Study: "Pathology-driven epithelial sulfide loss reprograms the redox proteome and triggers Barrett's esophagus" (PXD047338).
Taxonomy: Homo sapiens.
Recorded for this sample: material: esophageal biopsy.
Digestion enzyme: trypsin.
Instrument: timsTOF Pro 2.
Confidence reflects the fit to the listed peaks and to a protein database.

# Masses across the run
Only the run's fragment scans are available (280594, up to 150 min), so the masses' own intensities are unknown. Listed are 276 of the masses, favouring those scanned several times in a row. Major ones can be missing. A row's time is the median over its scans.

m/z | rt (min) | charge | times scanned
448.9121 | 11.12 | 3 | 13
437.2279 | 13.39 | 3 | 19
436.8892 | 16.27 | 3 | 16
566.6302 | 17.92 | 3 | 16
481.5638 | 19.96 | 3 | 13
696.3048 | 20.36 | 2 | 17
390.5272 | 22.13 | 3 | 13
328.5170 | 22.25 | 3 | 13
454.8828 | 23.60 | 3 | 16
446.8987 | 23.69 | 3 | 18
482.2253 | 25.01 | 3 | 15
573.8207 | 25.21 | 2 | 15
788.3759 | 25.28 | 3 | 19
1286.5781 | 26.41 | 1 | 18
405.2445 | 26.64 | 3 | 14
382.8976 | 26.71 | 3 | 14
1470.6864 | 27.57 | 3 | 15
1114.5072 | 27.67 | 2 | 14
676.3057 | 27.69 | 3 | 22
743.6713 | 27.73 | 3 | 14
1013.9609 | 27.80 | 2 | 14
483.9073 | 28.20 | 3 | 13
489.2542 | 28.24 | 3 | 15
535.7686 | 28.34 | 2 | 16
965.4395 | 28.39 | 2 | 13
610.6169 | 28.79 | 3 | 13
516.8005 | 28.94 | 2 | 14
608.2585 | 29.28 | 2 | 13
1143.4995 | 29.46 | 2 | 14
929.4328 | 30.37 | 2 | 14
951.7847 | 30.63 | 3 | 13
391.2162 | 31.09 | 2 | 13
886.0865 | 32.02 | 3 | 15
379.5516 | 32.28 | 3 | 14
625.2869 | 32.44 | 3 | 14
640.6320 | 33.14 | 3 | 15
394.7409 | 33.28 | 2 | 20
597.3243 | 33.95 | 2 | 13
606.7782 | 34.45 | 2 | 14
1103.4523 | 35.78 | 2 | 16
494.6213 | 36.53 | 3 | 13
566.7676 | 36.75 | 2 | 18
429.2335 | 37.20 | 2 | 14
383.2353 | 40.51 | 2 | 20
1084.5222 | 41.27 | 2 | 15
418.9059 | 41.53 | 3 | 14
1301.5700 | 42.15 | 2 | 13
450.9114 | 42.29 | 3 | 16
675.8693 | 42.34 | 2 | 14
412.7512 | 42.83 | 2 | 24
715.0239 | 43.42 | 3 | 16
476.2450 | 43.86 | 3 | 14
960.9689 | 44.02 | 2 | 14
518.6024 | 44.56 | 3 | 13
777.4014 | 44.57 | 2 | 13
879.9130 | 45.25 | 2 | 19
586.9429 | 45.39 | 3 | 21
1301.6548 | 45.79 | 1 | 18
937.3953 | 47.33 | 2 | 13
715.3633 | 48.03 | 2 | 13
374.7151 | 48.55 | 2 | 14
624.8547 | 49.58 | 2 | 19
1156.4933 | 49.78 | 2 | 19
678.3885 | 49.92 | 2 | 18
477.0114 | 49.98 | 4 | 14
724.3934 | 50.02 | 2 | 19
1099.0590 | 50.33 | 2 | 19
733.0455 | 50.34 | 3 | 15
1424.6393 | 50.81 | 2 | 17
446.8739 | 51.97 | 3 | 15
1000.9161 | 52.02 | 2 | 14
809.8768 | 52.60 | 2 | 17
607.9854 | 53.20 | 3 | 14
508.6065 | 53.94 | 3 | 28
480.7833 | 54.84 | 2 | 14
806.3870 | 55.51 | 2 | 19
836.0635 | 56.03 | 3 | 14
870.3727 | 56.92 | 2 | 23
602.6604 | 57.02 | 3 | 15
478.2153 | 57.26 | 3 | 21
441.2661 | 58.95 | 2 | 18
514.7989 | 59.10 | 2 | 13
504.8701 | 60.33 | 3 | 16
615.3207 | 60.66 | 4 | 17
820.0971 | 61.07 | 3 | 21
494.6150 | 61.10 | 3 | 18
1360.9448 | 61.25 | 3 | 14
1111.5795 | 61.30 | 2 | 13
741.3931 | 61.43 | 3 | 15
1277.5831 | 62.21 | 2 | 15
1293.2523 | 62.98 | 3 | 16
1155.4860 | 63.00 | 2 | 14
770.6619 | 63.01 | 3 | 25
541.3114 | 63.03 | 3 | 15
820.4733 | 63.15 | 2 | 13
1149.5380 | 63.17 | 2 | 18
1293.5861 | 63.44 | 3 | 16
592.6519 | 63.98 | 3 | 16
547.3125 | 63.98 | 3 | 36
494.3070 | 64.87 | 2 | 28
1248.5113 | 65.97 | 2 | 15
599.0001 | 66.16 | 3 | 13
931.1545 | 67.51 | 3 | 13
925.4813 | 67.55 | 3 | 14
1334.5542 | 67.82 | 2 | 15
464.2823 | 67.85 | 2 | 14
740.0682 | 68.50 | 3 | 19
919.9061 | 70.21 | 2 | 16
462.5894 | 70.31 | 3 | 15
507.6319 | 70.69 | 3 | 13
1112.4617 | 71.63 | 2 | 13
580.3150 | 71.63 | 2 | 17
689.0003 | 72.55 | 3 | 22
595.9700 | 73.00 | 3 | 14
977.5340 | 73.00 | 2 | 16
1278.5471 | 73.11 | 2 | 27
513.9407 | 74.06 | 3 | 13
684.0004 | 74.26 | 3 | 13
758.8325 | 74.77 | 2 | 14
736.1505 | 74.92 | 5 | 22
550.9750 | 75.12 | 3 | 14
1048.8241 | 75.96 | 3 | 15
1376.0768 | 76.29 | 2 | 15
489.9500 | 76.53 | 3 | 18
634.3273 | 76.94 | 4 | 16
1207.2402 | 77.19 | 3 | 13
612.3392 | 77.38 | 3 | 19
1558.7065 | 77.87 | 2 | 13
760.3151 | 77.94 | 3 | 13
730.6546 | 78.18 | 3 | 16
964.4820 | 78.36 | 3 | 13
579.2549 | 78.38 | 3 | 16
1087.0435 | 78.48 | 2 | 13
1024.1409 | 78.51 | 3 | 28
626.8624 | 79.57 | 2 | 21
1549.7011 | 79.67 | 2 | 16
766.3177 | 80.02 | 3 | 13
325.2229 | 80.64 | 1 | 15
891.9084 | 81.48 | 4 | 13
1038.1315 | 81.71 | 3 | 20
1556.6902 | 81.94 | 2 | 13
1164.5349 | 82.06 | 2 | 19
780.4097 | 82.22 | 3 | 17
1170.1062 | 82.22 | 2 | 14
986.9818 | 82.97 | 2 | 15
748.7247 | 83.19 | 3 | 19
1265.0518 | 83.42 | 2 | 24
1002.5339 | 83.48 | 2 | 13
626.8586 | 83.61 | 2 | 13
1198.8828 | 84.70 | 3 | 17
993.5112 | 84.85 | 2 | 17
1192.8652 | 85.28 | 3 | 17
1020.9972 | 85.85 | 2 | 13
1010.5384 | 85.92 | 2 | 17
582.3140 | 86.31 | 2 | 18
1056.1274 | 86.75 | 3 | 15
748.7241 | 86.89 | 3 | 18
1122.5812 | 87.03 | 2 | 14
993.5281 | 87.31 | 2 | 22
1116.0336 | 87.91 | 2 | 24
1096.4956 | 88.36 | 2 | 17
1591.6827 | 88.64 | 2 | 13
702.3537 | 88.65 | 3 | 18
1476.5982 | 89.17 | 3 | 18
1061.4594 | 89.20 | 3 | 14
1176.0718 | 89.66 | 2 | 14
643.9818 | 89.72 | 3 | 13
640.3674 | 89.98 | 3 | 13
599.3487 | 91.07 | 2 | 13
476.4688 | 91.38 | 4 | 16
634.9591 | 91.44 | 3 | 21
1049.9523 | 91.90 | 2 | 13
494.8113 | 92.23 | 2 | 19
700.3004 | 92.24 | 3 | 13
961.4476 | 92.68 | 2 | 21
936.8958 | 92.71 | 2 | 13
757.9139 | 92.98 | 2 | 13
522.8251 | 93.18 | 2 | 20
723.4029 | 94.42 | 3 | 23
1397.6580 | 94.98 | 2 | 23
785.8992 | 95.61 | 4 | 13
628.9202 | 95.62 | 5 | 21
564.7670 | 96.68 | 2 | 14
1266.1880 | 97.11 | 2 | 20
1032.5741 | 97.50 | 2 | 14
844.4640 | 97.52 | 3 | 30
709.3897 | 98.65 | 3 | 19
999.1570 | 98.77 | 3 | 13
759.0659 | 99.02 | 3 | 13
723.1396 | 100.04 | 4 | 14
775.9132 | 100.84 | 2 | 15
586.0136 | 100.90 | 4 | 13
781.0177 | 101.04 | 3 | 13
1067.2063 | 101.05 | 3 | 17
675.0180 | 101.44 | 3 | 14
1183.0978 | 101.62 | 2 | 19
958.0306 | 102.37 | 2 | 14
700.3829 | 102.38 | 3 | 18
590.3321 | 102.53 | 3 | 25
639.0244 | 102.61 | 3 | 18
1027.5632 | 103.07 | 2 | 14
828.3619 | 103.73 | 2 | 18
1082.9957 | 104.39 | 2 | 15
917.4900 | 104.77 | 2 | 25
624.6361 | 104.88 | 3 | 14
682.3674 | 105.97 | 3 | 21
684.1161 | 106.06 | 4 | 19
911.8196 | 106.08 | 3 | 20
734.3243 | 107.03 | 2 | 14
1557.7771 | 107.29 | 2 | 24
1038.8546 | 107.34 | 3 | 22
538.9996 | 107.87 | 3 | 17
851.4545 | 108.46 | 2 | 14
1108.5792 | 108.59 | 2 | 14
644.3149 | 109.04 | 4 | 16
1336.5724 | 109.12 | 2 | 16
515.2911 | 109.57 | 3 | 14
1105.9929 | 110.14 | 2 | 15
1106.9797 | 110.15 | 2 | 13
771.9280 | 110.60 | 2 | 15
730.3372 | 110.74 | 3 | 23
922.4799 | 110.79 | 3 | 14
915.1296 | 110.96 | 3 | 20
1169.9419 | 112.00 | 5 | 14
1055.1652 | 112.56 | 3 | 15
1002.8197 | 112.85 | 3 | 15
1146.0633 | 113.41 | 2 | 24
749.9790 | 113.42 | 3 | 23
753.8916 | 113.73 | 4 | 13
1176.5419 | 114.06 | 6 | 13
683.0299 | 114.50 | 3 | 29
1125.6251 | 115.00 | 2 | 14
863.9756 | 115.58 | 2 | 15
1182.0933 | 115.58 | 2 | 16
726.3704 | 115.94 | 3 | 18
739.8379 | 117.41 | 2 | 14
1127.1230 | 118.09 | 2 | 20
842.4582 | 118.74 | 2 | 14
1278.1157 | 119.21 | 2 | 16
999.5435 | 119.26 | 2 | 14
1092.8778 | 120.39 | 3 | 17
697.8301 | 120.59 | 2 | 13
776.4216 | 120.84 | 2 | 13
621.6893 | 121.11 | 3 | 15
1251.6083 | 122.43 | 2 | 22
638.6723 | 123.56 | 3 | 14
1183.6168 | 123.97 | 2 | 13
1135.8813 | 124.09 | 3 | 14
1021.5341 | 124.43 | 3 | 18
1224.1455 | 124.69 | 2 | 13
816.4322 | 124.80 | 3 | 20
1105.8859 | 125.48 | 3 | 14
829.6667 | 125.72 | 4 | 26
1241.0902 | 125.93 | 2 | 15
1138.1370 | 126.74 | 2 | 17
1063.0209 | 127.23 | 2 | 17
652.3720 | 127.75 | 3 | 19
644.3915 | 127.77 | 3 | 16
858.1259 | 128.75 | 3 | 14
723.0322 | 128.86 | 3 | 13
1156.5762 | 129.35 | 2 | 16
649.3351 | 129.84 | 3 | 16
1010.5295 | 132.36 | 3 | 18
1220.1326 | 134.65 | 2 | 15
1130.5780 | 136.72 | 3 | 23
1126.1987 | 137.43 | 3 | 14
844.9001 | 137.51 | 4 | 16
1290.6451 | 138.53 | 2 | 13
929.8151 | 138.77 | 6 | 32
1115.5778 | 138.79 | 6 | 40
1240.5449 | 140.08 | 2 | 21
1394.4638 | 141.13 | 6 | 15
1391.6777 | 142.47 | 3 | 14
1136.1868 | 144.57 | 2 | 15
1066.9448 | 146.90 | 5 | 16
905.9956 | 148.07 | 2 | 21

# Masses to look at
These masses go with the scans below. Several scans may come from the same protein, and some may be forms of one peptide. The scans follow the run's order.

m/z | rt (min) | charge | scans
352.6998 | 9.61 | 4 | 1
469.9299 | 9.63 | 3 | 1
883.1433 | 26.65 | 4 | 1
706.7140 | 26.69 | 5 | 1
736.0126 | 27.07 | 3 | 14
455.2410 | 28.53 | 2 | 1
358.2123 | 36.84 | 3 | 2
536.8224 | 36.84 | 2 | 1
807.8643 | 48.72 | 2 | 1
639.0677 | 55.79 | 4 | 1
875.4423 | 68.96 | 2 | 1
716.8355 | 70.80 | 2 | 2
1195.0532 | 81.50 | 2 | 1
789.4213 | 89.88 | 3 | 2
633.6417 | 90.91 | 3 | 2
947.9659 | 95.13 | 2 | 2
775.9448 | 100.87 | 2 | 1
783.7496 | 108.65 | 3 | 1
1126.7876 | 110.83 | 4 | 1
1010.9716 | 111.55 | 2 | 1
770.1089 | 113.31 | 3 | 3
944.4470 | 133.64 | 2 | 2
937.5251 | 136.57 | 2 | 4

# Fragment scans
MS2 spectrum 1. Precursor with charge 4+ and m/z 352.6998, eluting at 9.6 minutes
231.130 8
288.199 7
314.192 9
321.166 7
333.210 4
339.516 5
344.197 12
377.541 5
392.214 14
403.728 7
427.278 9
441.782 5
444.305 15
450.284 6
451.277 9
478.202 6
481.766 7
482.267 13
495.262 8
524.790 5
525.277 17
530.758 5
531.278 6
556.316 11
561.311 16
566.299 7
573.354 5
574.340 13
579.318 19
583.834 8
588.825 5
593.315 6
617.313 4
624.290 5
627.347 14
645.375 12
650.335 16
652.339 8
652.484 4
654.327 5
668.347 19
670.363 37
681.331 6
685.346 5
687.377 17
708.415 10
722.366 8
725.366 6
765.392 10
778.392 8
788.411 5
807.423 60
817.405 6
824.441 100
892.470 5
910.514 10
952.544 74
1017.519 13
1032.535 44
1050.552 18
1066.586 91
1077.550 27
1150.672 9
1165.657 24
ID: EIVNKHNELRR
Probability correct: 99%
Source protein: Cysteine-rich secretory protein 3 (CRISP3, P54108)
Annotation: y2-17 = 314.192, y5(2+) = 344.197, y6-18(2+) = 403.728, y3-17 = 427.278, y3 = 444.305, y8-18(2+) = 524.790, y8-17(2+) = 525.277, y4-17 = 556.316, y4 = 573.354, y5-17 = 670.363, y5 = 687.377, y6-17 = 807.423, y6 = 824.441, y7 = 952.544, y8 = 1066.586, b9 = 1077.550, y9 = 1165.657

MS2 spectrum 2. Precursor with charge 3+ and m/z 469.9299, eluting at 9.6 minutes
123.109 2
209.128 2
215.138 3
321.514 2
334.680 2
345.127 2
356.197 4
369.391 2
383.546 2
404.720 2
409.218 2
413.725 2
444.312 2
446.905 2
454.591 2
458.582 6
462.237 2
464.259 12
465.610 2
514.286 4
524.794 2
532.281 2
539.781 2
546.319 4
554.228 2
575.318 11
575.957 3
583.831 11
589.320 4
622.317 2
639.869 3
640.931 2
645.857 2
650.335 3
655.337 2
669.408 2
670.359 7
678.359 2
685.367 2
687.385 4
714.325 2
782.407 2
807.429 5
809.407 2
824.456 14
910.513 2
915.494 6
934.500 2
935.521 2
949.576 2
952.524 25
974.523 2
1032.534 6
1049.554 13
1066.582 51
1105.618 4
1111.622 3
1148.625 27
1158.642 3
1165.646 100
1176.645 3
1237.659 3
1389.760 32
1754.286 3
Same neutral mass as scan 1, at another charge and at about the same time. Recurring here: scan 1's y5, y8 and y9.
ID: EIVNKHNELRR
Probability correct: 99%
Source protein: Cysteine-rich secretory protein 3 (CRISP3, P54108)
Annotation: a2 = 215.138, y8(3+) = 356.197, b7-18(2+) = 409.218, precursor-17(3+) = 464.259, y8-18(2+) = 524.794, y10(2+) = 639.869, y5-17 = 670.359, y5 = 687.385, y7-17 = 935.521, y8-17 = 1049.554, y8 = 1066.582, y9-17 = 1148.625, y9 = 1165.646

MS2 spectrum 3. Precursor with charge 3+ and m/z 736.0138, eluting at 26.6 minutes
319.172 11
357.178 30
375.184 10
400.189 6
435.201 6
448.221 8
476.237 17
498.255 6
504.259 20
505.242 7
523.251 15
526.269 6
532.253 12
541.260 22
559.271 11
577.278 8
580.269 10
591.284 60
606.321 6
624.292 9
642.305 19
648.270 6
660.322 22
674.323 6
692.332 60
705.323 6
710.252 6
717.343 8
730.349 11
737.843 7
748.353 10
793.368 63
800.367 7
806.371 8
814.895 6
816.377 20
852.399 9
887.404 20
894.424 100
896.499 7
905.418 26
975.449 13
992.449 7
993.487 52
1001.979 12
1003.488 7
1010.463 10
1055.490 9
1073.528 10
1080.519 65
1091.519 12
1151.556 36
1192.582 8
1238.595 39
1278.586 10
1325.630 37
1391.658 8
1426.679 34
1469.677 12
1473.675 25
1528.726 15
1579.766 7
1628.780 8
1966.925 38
ID: unidentified

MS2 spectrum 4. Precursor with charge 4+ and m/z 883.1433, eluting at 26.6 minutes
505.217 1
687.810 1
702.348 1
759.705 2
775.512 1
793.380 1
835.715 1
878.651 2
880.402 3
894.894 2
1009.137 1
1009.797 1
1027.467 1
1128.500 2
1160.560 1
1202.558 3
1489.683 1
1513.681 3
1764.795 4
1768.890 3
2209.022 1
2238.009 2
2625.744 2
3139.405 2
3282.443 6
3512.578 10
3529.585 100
ID: SSSKDSRPSQAAGDNQGDEAK(+27.99)EQTFSGGTSQDTK
Probability correct: 35%
Other contenders: anything else - 65%
Source protein: Thyroid hormone receptor-associated protein 3 (THRAP3, Q9Y2W1), if the peptide is right
Annotation: b5 = 505.217, b14(2+) = 687.810, y8 = 793.380, precursor-18(4+) = 878.651, y9 = 880.402, b18(2+) = 894.894, y29(3+) = 1009.137, y10 = 1027.467, y11 = 1128.500, b12 = 1202.558, b32 = 3282.443

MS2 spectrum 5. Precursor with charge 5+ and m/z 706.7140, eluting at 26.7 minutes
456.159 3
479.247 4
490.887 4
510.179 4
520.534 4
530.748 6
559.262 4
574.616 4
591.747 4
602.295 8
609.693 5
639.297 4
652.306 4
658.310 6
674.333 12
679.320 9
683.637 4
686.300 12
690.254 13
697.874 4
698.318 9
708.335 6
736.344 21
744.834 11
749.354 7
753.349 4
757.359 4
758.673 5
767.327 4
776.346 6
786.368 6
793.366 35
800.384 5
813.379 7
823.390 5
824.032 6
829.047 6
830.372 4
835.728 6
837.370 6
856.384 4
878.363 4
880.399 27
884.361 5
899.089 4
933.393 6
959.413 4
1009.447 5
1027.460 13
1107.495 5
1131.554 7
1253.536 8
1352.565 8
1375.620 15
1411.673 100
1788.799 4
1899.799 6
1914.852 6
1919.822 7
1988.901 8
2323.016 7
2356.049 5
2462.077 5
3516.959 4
ID: SSSKDSRPSQAAGDNQGDEAK(+27.99)EQTFSGGTSQDTK
Probability correct: 30%
Other contenders: anything else - 70%
Source protein: Thyroid hormone receptor-associated protein 3 (THRAP3, Q9Y2W1), if the peptide is right
Annotation: b10(2+) = 530.748, y6 = 679.320, y7 = 736.344, b15(2+) = 744.834, b22(3+) = 758.673, y8-17 = 776.346, y8 = 793.366, y24(3+) = 824.032, b17(2+) = 837.370, y9 = 880.399, b19(2+) = 959.413, y10-18 = 1009.447, y10 = 1027.460, b11 = 1131.554, b18 = 1788.799, b19-18 = 1899.799

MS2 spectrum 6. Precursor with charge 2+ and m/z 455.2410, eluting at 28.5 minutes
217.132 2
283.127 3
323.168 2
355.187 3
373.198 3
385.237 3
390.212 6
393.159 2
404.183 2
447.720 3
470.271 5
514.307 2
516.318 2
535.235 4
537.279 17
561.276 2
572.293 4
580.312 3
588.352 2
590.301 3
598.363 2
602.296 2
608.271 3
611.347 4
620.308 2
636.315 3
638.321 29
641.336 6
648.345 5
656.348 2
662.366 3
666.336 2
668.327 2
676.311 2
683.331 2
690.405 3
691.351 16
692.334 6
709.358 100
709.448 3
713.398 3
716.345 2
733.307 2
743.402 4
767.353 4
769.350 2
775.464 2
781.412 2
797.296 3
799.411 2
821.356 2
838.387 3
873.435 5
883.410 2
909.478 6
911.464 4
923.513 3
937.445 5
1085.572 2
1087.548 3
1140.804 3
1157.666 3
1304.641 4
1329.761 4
ID: SIATFQSR
Probability correct: 99%
Source protein: Polyunsaturated fatty acid lipoxygenase ALOX15B (ALOX15B, O15296)
Annotation: y6(2+) = 355.187, y3 = 390.212, y4 = 537.279, y5-18 = 620.308, y5 = 638.321, b6 = 648.345, y6-18 = 691.351, y6-17 = 692.334, y6 = 709.358, precursor = 909.478

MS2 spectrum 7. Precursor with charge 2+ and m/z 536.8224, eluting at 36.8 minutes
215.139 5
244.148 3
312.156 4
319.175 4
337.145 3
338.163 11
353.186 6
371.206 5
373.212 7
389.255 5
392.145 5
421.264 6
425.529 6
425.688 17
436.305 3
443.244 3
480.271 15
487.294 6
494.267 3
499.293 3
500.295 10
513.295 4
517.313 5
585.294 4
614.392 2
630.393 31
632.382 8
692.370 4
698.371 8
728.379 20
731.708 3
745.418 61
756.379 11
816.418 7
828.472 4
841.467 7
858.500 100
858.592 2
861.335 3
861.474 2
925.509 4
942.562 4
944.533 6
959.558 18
ID: LTLDIQNKK
Probability correct: 99%
Source protein: Apolipoprotein B-100 (APOB, P04114)
Annotation: b2 = 215.139, int QNK = 371.206, y6(2+) = 373.212, y3 = 389.255, b4 = 443.244, y8(2+) = 480.271, y4 = 517.313, y5 = 630.393, y6 = 745.418, y7-17 = 841.467, y7 = 858.500, y8 = 959.558

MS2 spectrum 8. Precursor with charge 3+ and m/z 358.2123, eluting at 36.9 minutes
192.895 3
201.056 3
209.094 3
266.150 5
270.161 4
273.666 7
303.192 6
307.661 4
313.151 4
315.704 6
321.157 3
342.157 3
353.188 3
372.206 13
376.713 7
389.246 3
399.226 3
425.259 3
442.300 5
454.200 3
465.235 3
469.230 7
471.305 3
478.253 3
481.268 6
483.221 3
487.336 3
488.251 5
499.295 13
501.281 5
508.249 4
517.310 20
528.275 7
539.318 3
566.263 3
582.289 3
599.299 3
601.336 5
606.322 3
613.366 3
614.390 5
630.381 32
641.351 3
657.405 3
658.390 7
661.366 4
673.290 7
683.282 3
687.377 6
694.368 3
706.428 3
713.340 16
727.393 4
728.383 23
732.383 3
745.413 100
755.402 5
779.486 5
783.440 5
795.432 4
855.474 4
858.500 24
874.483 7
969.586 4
The same neutral mass as scan 7, in a different charge state and at about the same time. The peaks in common include that scan's y3, y4, y5, y6 and y7.
ID: LTLDIQNKK
Probability correct: 98%
Source protein: Apolipoprotein B-100 (APOB, P04114)
Annotation: y5(2+) = 315.704, y3 = 389.246, y4-18 = 499.295, y4 = 517.310, y5-17 = 613.366, y5 = 630.381, y6-18 = 727.393, y6-17 = 728.383, y6 = 745.413, y7 = 858.500

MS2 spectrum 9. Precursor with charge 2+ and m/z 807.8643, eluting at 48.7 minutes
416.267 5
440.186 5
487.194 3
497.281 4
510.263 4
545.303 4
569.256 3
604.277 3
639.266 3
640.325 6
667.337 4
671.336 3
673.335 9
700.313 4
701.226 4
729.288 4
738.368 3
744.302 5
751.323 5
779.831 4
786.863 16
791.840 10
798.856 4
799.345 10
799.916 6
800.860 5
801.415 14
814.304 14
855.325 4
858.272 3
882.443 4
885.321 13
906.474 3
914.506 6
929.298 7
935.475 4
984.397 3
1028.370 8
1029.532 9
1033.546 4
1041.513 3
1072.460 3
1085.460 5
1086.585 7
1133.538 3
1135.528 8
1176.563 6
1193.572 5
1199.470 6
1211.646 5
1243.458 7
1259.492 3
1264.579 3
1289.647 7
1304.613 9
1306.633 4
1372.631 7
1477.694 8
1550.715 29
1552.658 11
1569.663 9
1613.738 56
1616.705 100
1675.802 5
ID: M(+15.99)YQM(+15.99)DIQQELQR
Probability correct: 99%
Source protein: Apolipoprotein B-100 (APOB, P04114)
Annotation: y3 = 416.267, y4 = 545.303, b5 = 701.226, precursor-18(2+) = 798.856, precursor-17(2+) = 799.345, y6 = 801.415, b6 = 814.304, y7 = 914.506, y8 = 1029.532, y9 = 1176.563, b9 = 1199.470, y10 = 1304.613

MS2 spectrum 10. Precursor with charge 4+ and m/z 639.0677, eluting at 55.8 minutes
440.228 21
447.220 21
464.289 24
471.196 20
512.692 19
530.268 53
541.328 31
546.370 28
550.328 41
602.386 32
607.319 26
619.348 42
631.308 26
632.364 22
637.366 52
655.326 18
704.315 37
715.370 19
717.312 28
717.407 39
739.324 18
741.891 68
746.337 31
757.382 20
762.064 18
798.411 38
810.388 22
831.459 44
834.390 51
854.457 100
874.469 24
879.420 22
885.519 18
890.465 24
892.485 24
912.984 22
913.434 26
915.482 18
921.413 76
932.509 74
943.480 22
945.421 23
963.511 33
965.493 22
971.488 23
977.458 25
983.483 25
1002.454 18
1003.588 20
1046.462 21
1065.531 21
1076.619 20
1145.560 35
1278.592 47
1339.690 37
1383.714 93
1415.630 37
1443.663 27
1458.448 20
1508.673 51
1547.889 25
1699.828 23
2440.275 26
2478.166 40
ID: GM(+15.99)DKM(+15.99)IQDGKGDVTITNDGATILK
Probability correct: 90%
Source protein: T-complex protein 1 subunit delta (CCT4, P50991)
Annotation: y6 = 602.386, b13(2+) = 704.315, y7 = 717.407, b14-17(2+) = 746.337, y8 = 831.459, y9-17 = 915.482, y9 = 932.509, b14 = 1508.673

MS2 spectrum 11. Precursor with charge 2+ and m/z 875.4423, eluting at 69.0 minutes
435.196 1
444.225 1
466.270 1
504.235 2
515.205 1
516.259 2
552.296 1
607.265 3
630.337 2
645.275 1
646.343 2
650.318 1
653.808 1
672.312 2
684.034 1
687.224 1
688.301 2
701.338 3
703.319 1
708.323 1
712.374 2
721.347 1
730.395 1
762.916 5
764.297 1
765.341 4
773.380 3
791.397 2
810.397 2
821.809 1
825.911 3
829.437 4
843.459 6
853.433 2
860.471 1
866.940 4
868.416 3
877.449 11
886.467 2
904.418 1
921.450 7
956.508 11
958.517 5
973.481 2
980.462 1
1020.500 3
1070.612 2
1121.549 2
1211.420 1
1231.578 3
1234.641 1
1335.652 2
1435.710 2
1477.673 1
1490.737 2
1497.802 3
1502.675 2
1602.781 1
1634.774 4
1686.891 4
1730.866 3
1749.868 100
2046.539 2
ID: VPTM(+15.99)ALTVGVGTVM(+15.99)DAR
Probability correct: 90%
Source protein: Glucosamine-6-phosphate deaminase 1 (GNPDA1, P46926) (or a close relative)
Annotation: y6 = 708.323, b7-18 = 712.374, y7 = 765.341, y16(2+) = 825.911, b8 = 829.437, precursor-17(2+) = 866.940, b9 = 886.467, y9-17 = 904.418, y9 = 921.450, y10-64 = 956.508, y10 = 1020.500, y11 = 1121.549, y12 = 1234.641, y14-17 = 1435.710, precursor = 1749.868

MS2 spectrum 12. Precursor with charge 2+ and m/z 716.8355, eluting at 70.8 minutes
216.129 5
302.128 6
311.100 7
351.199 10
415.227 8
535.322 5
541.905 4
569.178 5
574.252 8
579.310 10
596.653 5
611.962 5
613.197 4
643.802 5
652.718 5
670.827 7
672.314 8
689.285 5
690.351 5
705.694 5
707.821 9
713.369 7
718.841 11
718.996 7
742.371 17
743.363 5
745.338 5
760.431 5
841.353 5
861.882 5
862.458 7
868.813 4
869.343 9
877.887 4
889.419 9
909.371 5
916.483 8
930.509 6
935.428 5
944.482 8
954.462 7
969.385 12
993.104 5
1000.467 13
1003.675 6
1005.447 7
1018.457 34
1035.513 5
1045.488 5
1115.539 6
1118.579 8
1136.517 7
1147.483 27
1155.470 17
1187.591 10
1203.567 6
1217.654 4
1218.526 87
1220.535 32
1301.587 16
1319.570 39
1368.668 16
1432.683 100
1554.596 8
ID: ITAEEM(+15.99)YDIFGK
Probability correct: 99%
Source protein: Splicing factor 3B subunit 6 (SF3B6, Q9Y3B4)
Annotation: y3 = 351.199, b4 = 415.227, y9(2+) = 574.252, y5 = 579.310, precursor-18(2+) = 707.821, y6 = 742.371, y7 = 889.419, b8 = 969.385, y8 = 1018.457, y9 = 1147.483, y10 = 1218.526, y11-18 = 1301.587, y11 = 1319.570

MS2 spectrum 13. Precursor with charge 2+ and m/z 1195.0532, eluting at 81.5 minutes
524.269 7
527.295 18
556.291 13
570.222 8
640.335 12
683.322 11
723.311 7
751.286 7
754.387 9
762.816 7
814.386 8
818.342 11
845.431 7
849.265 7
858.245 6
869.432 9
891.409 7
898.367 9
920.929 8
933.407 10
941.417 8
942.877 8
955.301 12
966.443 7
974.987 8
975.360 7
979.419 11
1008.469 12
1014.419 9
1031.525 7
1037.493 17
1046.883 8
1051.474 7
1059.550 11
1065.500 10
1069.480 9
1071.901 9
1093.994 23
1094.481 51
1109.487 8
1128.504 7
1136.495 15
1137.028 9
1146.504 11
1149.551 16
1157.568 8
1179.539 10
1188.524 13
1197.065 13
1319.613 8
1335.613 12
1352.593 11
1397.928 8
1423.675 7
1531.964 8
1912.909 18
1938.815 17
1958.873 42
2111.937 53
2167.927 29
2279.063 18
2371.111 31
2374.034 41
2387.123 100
ID: LNVAGAGGGGDSGGGPGAATDGNFTAGLA
Probability correct: 60%
Other contenders: anything else - 40%
Source protein: Zinc finger and BTB domain-containing protein 7A (ZBTB7A, O95365), if the peptide is right
Annotation: b8 = 640.335, b10 = 754.387, y10 = 966.443, y11 = 1037.493, b15-18 = 1109.487, y15 = 1319.613, b18-17 = 1335.613, b18 = 1352.593, b19 = 1423.675, b26-18 = 2111.937

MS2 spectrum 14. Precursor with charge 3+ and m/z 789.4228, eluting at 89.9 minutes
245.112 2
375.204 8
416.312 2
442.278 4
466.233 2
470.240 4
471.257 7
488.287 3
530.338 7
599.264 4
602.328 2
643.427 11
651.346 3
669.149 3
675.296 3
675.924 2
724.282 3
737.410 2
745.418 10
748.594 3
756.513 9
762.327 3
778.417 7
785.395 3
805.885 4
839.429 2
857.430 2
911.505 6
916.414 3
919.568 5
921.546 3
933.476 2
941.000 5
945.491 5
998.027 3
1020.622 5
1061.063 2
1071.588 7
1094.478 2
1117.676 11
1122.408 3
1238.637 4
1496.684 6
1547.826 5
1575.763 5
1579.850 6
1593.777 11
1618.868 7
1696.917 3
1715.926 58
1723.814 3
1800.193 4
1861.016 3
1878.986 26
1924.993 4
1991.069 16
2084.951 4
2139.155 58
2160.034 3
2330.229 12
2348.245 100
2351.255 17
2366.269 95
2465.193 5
ID: QVFLYPEKDEPTYILNIKR
Probability correct: 99%
Source protein: Apolipoprotein B-100 (APOB, P04114)
Annotation: b3 = 375.204, b4-17 = 471.257, b4 = 488.287, y4 = 530.338, int PEKDE = 599.264, y5 = 643.427, b5 = 651.346, y12(2+) = 745.418, y6 = 756.513, b13(2+) = 805.885, y7 = 919.568, y8 = 1020.622, y17-18(2+) = 1061.063, y9 = 1117.676, y13 = 1618.868, y14 = 1715.926, y15-18 = 1861.016, y15 = 1878.986, y17 = 2139.155, precursor = 2366.269

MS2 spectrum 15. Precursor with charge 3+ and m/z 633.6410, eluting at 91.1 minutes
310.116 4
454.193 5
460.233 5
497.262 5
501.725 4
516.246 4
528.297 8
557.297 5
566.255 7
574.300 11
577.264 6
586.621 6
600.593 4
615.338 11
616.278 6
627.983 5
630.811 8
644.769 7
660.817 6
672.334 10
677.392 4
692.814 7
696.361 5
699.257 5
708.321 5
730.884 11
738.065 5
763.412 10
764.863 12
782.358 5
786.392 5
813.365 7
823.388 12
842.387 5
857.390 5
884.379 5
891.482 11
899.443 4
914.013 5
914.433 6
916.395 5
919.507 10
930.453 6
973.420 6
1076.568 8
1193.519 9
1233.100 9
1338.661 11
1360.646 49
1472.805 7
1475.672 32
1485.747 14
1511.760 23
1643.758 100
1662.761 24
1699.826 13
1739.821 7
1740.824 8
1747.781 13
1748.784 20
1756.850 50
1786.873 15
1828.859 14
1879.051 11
ID: AAIDW(+3.99)FDGKEFSGNPIK
Probability correct: 40%
Other contenders: anything else - 60%
Source protein: RNA-binding protein FUS (FUS, P35637), if the peptide is right
Annotation: int IDW(+3.99)F = 566.255, y6 = 615.338, precursor-17(3+) = 627.983, y12-18(2+) = 660.817, b6 = 708.321, y13(2+) = 764.863, y14-18(2+) = 813.365, y16(2+) = 914.433, y10 = 1076.568, y12 = 1338.661, y14 = 1643.758, y15-17 = 1739.821, y15-17 M+1 = 1740.824, y15 = 1756.850

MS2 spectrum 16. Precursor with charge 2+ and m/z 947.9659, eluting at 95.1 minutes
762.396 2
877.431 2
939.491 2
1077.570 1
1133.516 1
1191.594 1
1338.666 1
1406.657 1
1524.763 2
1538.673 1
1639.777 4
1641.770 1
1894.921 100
ID: AAIDWFDGKEFSGNPIK
Probability correct: 90%
Source protein: RNA-binding protein FUS (FUS, P35637)
Annotation: b10 = 1133.516, y11 = 1191.594, y12 = 1338.666, b13-18 = 1406.657, y13 = 1524.763, b14 = 1538.673, y14 = 1639.777, precursor = 1894.921

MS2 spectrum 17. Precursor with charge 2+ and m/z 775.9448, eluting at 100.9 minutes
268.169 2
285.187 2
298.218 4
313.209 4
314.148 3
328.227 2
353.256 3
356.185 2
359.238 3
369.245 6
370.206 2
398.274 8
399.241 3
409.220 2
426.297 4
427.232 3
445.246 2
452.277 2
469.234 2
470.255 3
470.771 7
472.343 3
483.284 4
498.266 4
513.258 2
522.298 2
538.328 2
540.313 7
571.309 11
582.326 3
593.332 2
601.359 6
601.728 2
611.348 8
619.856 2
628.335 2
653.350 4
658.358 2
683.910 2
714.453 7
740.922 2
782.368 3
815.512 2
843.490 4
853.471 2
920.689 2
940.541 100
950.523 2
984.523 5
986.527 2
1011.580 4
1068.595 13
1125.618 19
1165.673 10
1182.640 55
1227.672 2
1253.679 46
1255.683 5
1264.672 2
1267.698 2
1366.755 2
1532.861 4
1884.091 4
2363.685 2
ID: ALIAGGGAPEIELALR
Probability correct: 99%
Source protein: T-complex protein 1 subunit delta (CCT4, P50991)
Annotation: y3 = 359.238, b4 = 369.245, y8(2+) = 470.771, b6 = 483.284, b7-18 = 522.298, b7 = 540.313, b8-18 = 593.332, y5 = 601.359, b8 = 611.348, int PEIELA = 653.350, y6 = 714.453, y7 = 843.490, y8 = 940.541, b11 = 950.523, y9 = 1011.580, y10 = 1068.595, y11 = 1125.618, y12 = 1182.640, y13 = 1253.679, y14 = 1366.755

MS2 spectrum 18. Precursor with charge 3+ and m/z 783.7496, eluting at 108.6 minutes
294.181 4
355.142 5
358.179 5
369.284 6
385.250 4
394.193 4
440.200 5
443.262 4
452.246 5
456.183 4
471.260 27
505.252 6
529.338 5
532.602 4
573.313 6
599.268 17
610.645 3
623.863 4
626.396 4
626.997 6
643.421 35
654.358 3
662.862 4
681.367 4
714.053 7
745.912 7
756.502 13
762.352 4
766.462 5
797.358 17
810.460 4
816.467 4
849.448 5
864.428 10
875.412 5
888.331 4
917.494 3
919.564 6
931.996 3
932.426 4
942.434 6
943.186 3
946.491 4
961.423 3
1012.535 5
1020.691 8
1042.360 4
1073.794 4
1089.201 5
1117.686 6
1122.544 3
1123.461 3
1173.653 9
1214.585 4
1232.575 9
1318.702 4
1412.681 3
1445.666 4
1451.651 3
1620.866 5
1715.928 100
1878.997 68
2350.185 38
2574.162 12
Relative to scan 14, this peptide measures about 17.02 Da lighter. Recurring here: scan 14's y5, y6, y7, y9, y14 and y15. Shifted by that mass: scan 14's b3 to 358.179, b4 to 471.260.
ID: (-17.03)-QVFLYPEKDEPTYILNIKR
Probability correct: 99%
Source protein: Apolipoprotein B-100 (APOB, P04114)
Annotation: b3 = 358.179, a4 = 443.262, b4 = 471.260, int PEKDE = 599.268, y10(2+) = 623.863, y5-17 = 626.396, y5 = 643.421, y11(2+) = 681.367, y6 = 756.502, y14-18(2+) = 849.448, y7 = 919.564, y9 = 1117.686, b10-18 = 1214.585, b10 = 1232.575, b12-18 = 1412.681, y14 = 1715.928, y15 = 1878.997

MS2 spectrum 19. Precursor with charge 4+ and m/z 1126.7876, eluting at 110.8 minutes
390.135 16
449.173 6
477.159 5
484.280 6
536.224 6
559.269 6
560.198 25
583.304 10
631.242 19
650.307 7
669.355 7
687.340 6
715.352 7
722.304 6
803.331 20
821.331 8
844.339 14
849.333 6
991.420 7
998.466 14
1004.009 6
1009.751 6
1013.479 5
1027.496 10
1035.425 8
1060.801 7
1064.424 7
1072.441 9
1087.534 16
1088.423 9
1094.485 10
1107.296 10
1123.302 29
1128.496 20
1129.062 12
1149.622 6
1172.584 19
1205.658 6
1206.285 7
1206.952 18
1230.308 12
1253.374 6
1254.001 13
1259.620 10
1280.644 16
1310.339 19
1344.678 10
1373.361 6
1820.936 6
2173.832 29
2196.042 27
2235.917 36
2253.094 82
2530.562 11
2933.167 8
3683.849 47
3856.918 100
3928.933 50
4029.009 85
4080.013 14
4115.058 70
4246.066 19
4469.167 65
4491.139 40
ID: unassigned

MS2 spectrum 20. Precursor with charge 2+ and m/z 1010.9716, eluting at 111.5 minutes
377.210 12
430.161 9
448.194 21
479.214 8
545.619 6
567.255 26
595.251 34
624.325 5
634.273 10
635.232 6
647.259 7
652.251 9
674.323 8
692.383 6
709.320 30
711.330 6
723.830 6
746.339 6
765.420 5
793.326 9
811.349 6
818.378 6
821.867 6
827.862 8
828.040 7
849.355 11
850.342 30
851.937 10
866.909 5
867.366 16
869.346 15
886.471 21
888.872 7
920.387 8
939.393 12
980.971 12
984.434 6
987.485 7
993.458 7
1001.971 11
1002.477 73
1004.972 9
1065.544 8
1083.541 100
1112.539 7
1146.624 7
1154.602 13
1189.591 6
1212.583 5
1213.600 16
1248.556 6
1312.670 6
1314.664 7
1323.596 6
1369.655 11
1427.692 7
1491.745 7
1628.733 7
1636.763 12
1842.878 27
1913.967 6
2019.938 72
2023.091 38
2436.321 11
ID: (+42.01)-SGFNFGGTGAPTGGFTFGTAK
Probability correct: 90%
Source protein: Nuclear pore glycoprotein p62 (NUP62, P37198)
Annotation: a5 = 567.255, b5 = 595.251, y6 = 624.325, b6-18 = 634.273, b8-17 = 793.326, b9-18 = 849.355, b9-17 = 850.342, b9 = 867.366, b10-18 = 920.387, precursor-18(2+) = 1001.971, precursor-17(2+) = 1002.477, y11-18 = 1065.544, y11 = 1083.541, y12 = 1154.602, y14 = 1312.670, y15 = 1369.655, b17-17 = 1628.733

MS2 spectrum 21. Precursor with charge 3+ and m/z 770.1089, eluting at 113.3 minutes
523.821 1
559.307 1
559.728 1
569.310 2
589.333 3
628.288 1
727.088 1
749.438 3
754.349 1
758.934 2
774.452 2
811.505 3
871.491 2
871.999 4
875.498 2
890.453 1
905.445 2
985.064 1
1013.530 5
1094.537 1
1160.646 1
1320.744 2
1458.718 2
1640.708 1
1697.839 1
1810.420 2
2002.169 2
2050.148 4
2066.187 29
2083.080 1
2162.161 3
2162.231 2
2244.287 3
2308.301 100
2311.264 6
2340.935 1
ID: (+42.01)-SLPLNPKPFLNGLTGKPVM(+15.99)VK
Probability correct: 90%
Source protein: Small nuclear ribonucleoprotein F (SNRPF, P62306)
Annotation: y5 = 589.333, y20(3+) = 727.088, y14(2+) = 758.934, y7 = 774.452, y8-64 = 811.505, y16(2+) = 871.491, y16(2+) M+1 = 871.999, y8 = 875.498, y18(2+) = 985.064, b12 = 1320.744, y19-64 = 2002.169, y19 = 2066.187, b20 = 2162.231, precursor = 2308.301

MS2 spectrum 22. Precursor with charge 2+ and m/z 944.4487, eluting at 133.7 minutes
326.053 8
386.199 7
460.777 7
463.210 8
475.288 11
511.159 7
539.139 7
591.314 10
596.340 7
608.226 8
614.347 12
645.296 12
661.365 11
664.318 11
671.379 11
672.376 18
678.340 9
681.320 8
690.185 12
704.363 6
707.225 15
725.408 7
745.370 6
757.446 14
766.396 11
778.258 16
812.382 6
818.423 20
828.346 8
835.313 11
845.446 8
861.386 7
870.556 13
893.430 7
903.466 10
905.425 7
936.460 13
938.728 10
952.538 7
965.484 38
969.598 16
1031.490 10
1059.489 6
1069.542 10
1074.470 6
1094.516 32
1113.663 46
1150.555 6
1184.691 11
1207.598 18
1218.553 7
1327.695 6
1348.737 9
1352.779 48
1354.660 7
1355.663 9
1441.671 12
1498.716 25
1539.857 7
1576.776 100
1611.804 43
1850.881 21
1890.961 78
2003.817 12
ID: EFIGSFLEM(+15.99)FGPEGALK
Probability correct: 90%
Source protein: Choline-phosphate cytidylyltransferase A (PCYT1A, P49585)
Annotation: y6-18 = 596.340, y6 = 614.347, y7 = 671.379, b6 = 681.320, b8-18 = 905.425, y9 = 965.484, y10 = 1094.516, y11 = 1207.598, y12 = 1354.660, y12 M+1 = 1355.663, y14 = 1498.716, y15 = 1611.804

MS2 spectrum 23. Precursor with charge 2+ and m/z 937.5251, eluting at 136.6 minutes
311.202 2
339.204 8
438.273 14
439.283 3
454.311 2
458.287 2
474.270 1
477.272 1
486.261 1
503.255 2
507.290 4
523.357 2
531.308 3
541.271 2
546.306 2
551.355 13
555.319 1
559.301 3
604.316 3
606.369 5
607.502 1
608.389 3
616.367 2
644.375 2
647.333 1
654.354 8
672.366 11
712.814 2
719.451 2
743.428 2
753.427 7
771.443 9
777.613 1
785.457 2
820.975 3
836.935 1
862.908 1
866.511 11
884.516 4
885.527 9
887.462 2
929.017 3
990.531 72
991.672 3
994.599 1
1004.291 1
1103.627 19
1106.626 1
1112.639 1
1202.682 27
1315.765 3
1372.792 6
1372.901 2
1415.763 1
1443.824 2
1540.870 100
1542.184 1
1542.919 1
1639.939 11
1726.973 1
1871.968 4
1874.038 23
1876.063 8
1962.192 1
ID: FSVPAGIVIPSFQALTAR
Probability correct: 99%
Source protein: Apolipoprotein B-100 (APOB, P04114)
Annotation: b6-18 = 541.271, int PAGIVI = 551.355, a7 = 644.375, b7-18 = 654.354, b7 = 672.366, b8-18 = 753.427, b8 = 771.443, b9-18 = 866.511, b9 = 884.516, precursor-17(2+) = 929.017, y9 = 990.531, y10 = 1103.627, y11 = 1202.682, y12 = 1315.765, y13 = 1372.792, y14 = 1443.824, y15 = 1540.870, y16 = 1639.939, y17 = 1726.973, precursor = 1874.038

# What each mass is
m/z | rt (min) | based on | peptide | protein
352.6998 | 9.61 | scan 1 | EIVNKHNELRR | CRISP3
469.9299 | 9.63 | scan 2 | EIVNKHNELRR | CRISP3
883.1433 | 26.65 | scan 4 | SSSKDSRPSQAAGDNQGDEAK(+27.99)EQTFSGGTSQDTK (only a guess) | THRAP3, if the peptide is right
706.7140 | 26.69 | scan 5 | SSSKDSRPSQAAGDNQGDEAK(+27.99)EQTFSGGTSQDTK (only a guess) | THRAP3, if the peptide is right
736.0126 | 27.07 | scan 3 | not assigned | -
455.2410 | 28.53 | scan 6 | SIATFQSR | ALOX15B
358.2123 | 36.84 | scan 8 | LTLDIQNKK | APOB
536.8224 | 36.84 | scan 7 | LTLDIQNKK | APOB
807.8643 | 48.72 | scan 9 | M(+15.99)YQM(+15.99)DIQQELQR | APOB
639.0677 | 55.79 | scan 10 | GM(+15.99)DKM(+15.99)IQDGKGDVTITNDGATILK | CCT4
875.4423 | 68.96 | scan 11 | VPTM(+15.99)ALTVGVGTVM(+15.99)DAR | GNPDA1 (or a close relative)
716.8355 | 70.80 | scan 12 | ITAEEM(+15.99)YDIFGK | SF3B6
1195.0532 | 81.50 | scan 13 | LNVAGAGGGGDSGGGPGAATDGNFTAGLA (uncertain) | ZBTB7A, if the peptide is right
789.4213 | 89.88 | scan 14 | QVFLYPEKDEPTYILNIKR | APOB
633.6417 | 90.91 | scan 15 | AAIDW(+3.99)FDGKEFSGNPIK (only a guess) | FUS, if the peptide is right
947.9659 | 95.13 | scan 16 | AAIDWFDGKEFSGNPIK | FUS
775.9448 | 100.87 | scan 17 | ALIAGGGAPEIELALR | CCT4
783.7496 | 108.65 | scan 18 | (-17.03)-QVFLYPEKDEPTYILNIKR | APOB
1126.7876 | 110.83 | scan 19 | not assigned | -
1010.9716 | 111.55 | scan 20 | (+42.01)-SGFNFGGTGAPTGGFTFGTAK | NUP62
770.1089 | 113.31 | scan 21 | (+42.01)-SLPLNPKPFLNGLTGKPVM(+15.99)VK | SNRPF
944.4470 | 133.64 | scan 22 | EFIGSFLEM(+15.99)FGPEGALK | PCYT1A
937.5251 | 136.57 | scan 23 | FSVPAGIVIPSFQALTAR | APOB

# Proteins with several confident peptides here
- Scans 7, 8, 9, 14, 18 and 23: 4 peptides of Apolipoprotein B-100 (APOB, P04114). These scans cover residues 140-158, 1092-1100, 2523-2534 and 3869-3886 of its 4563 residues.
- Scans 10 and 17: 2 peptides of T-complex protein 1 subunit delta (CCT4, P50991). These scans cover residues 56-79 and 420-435 of its 539 residues.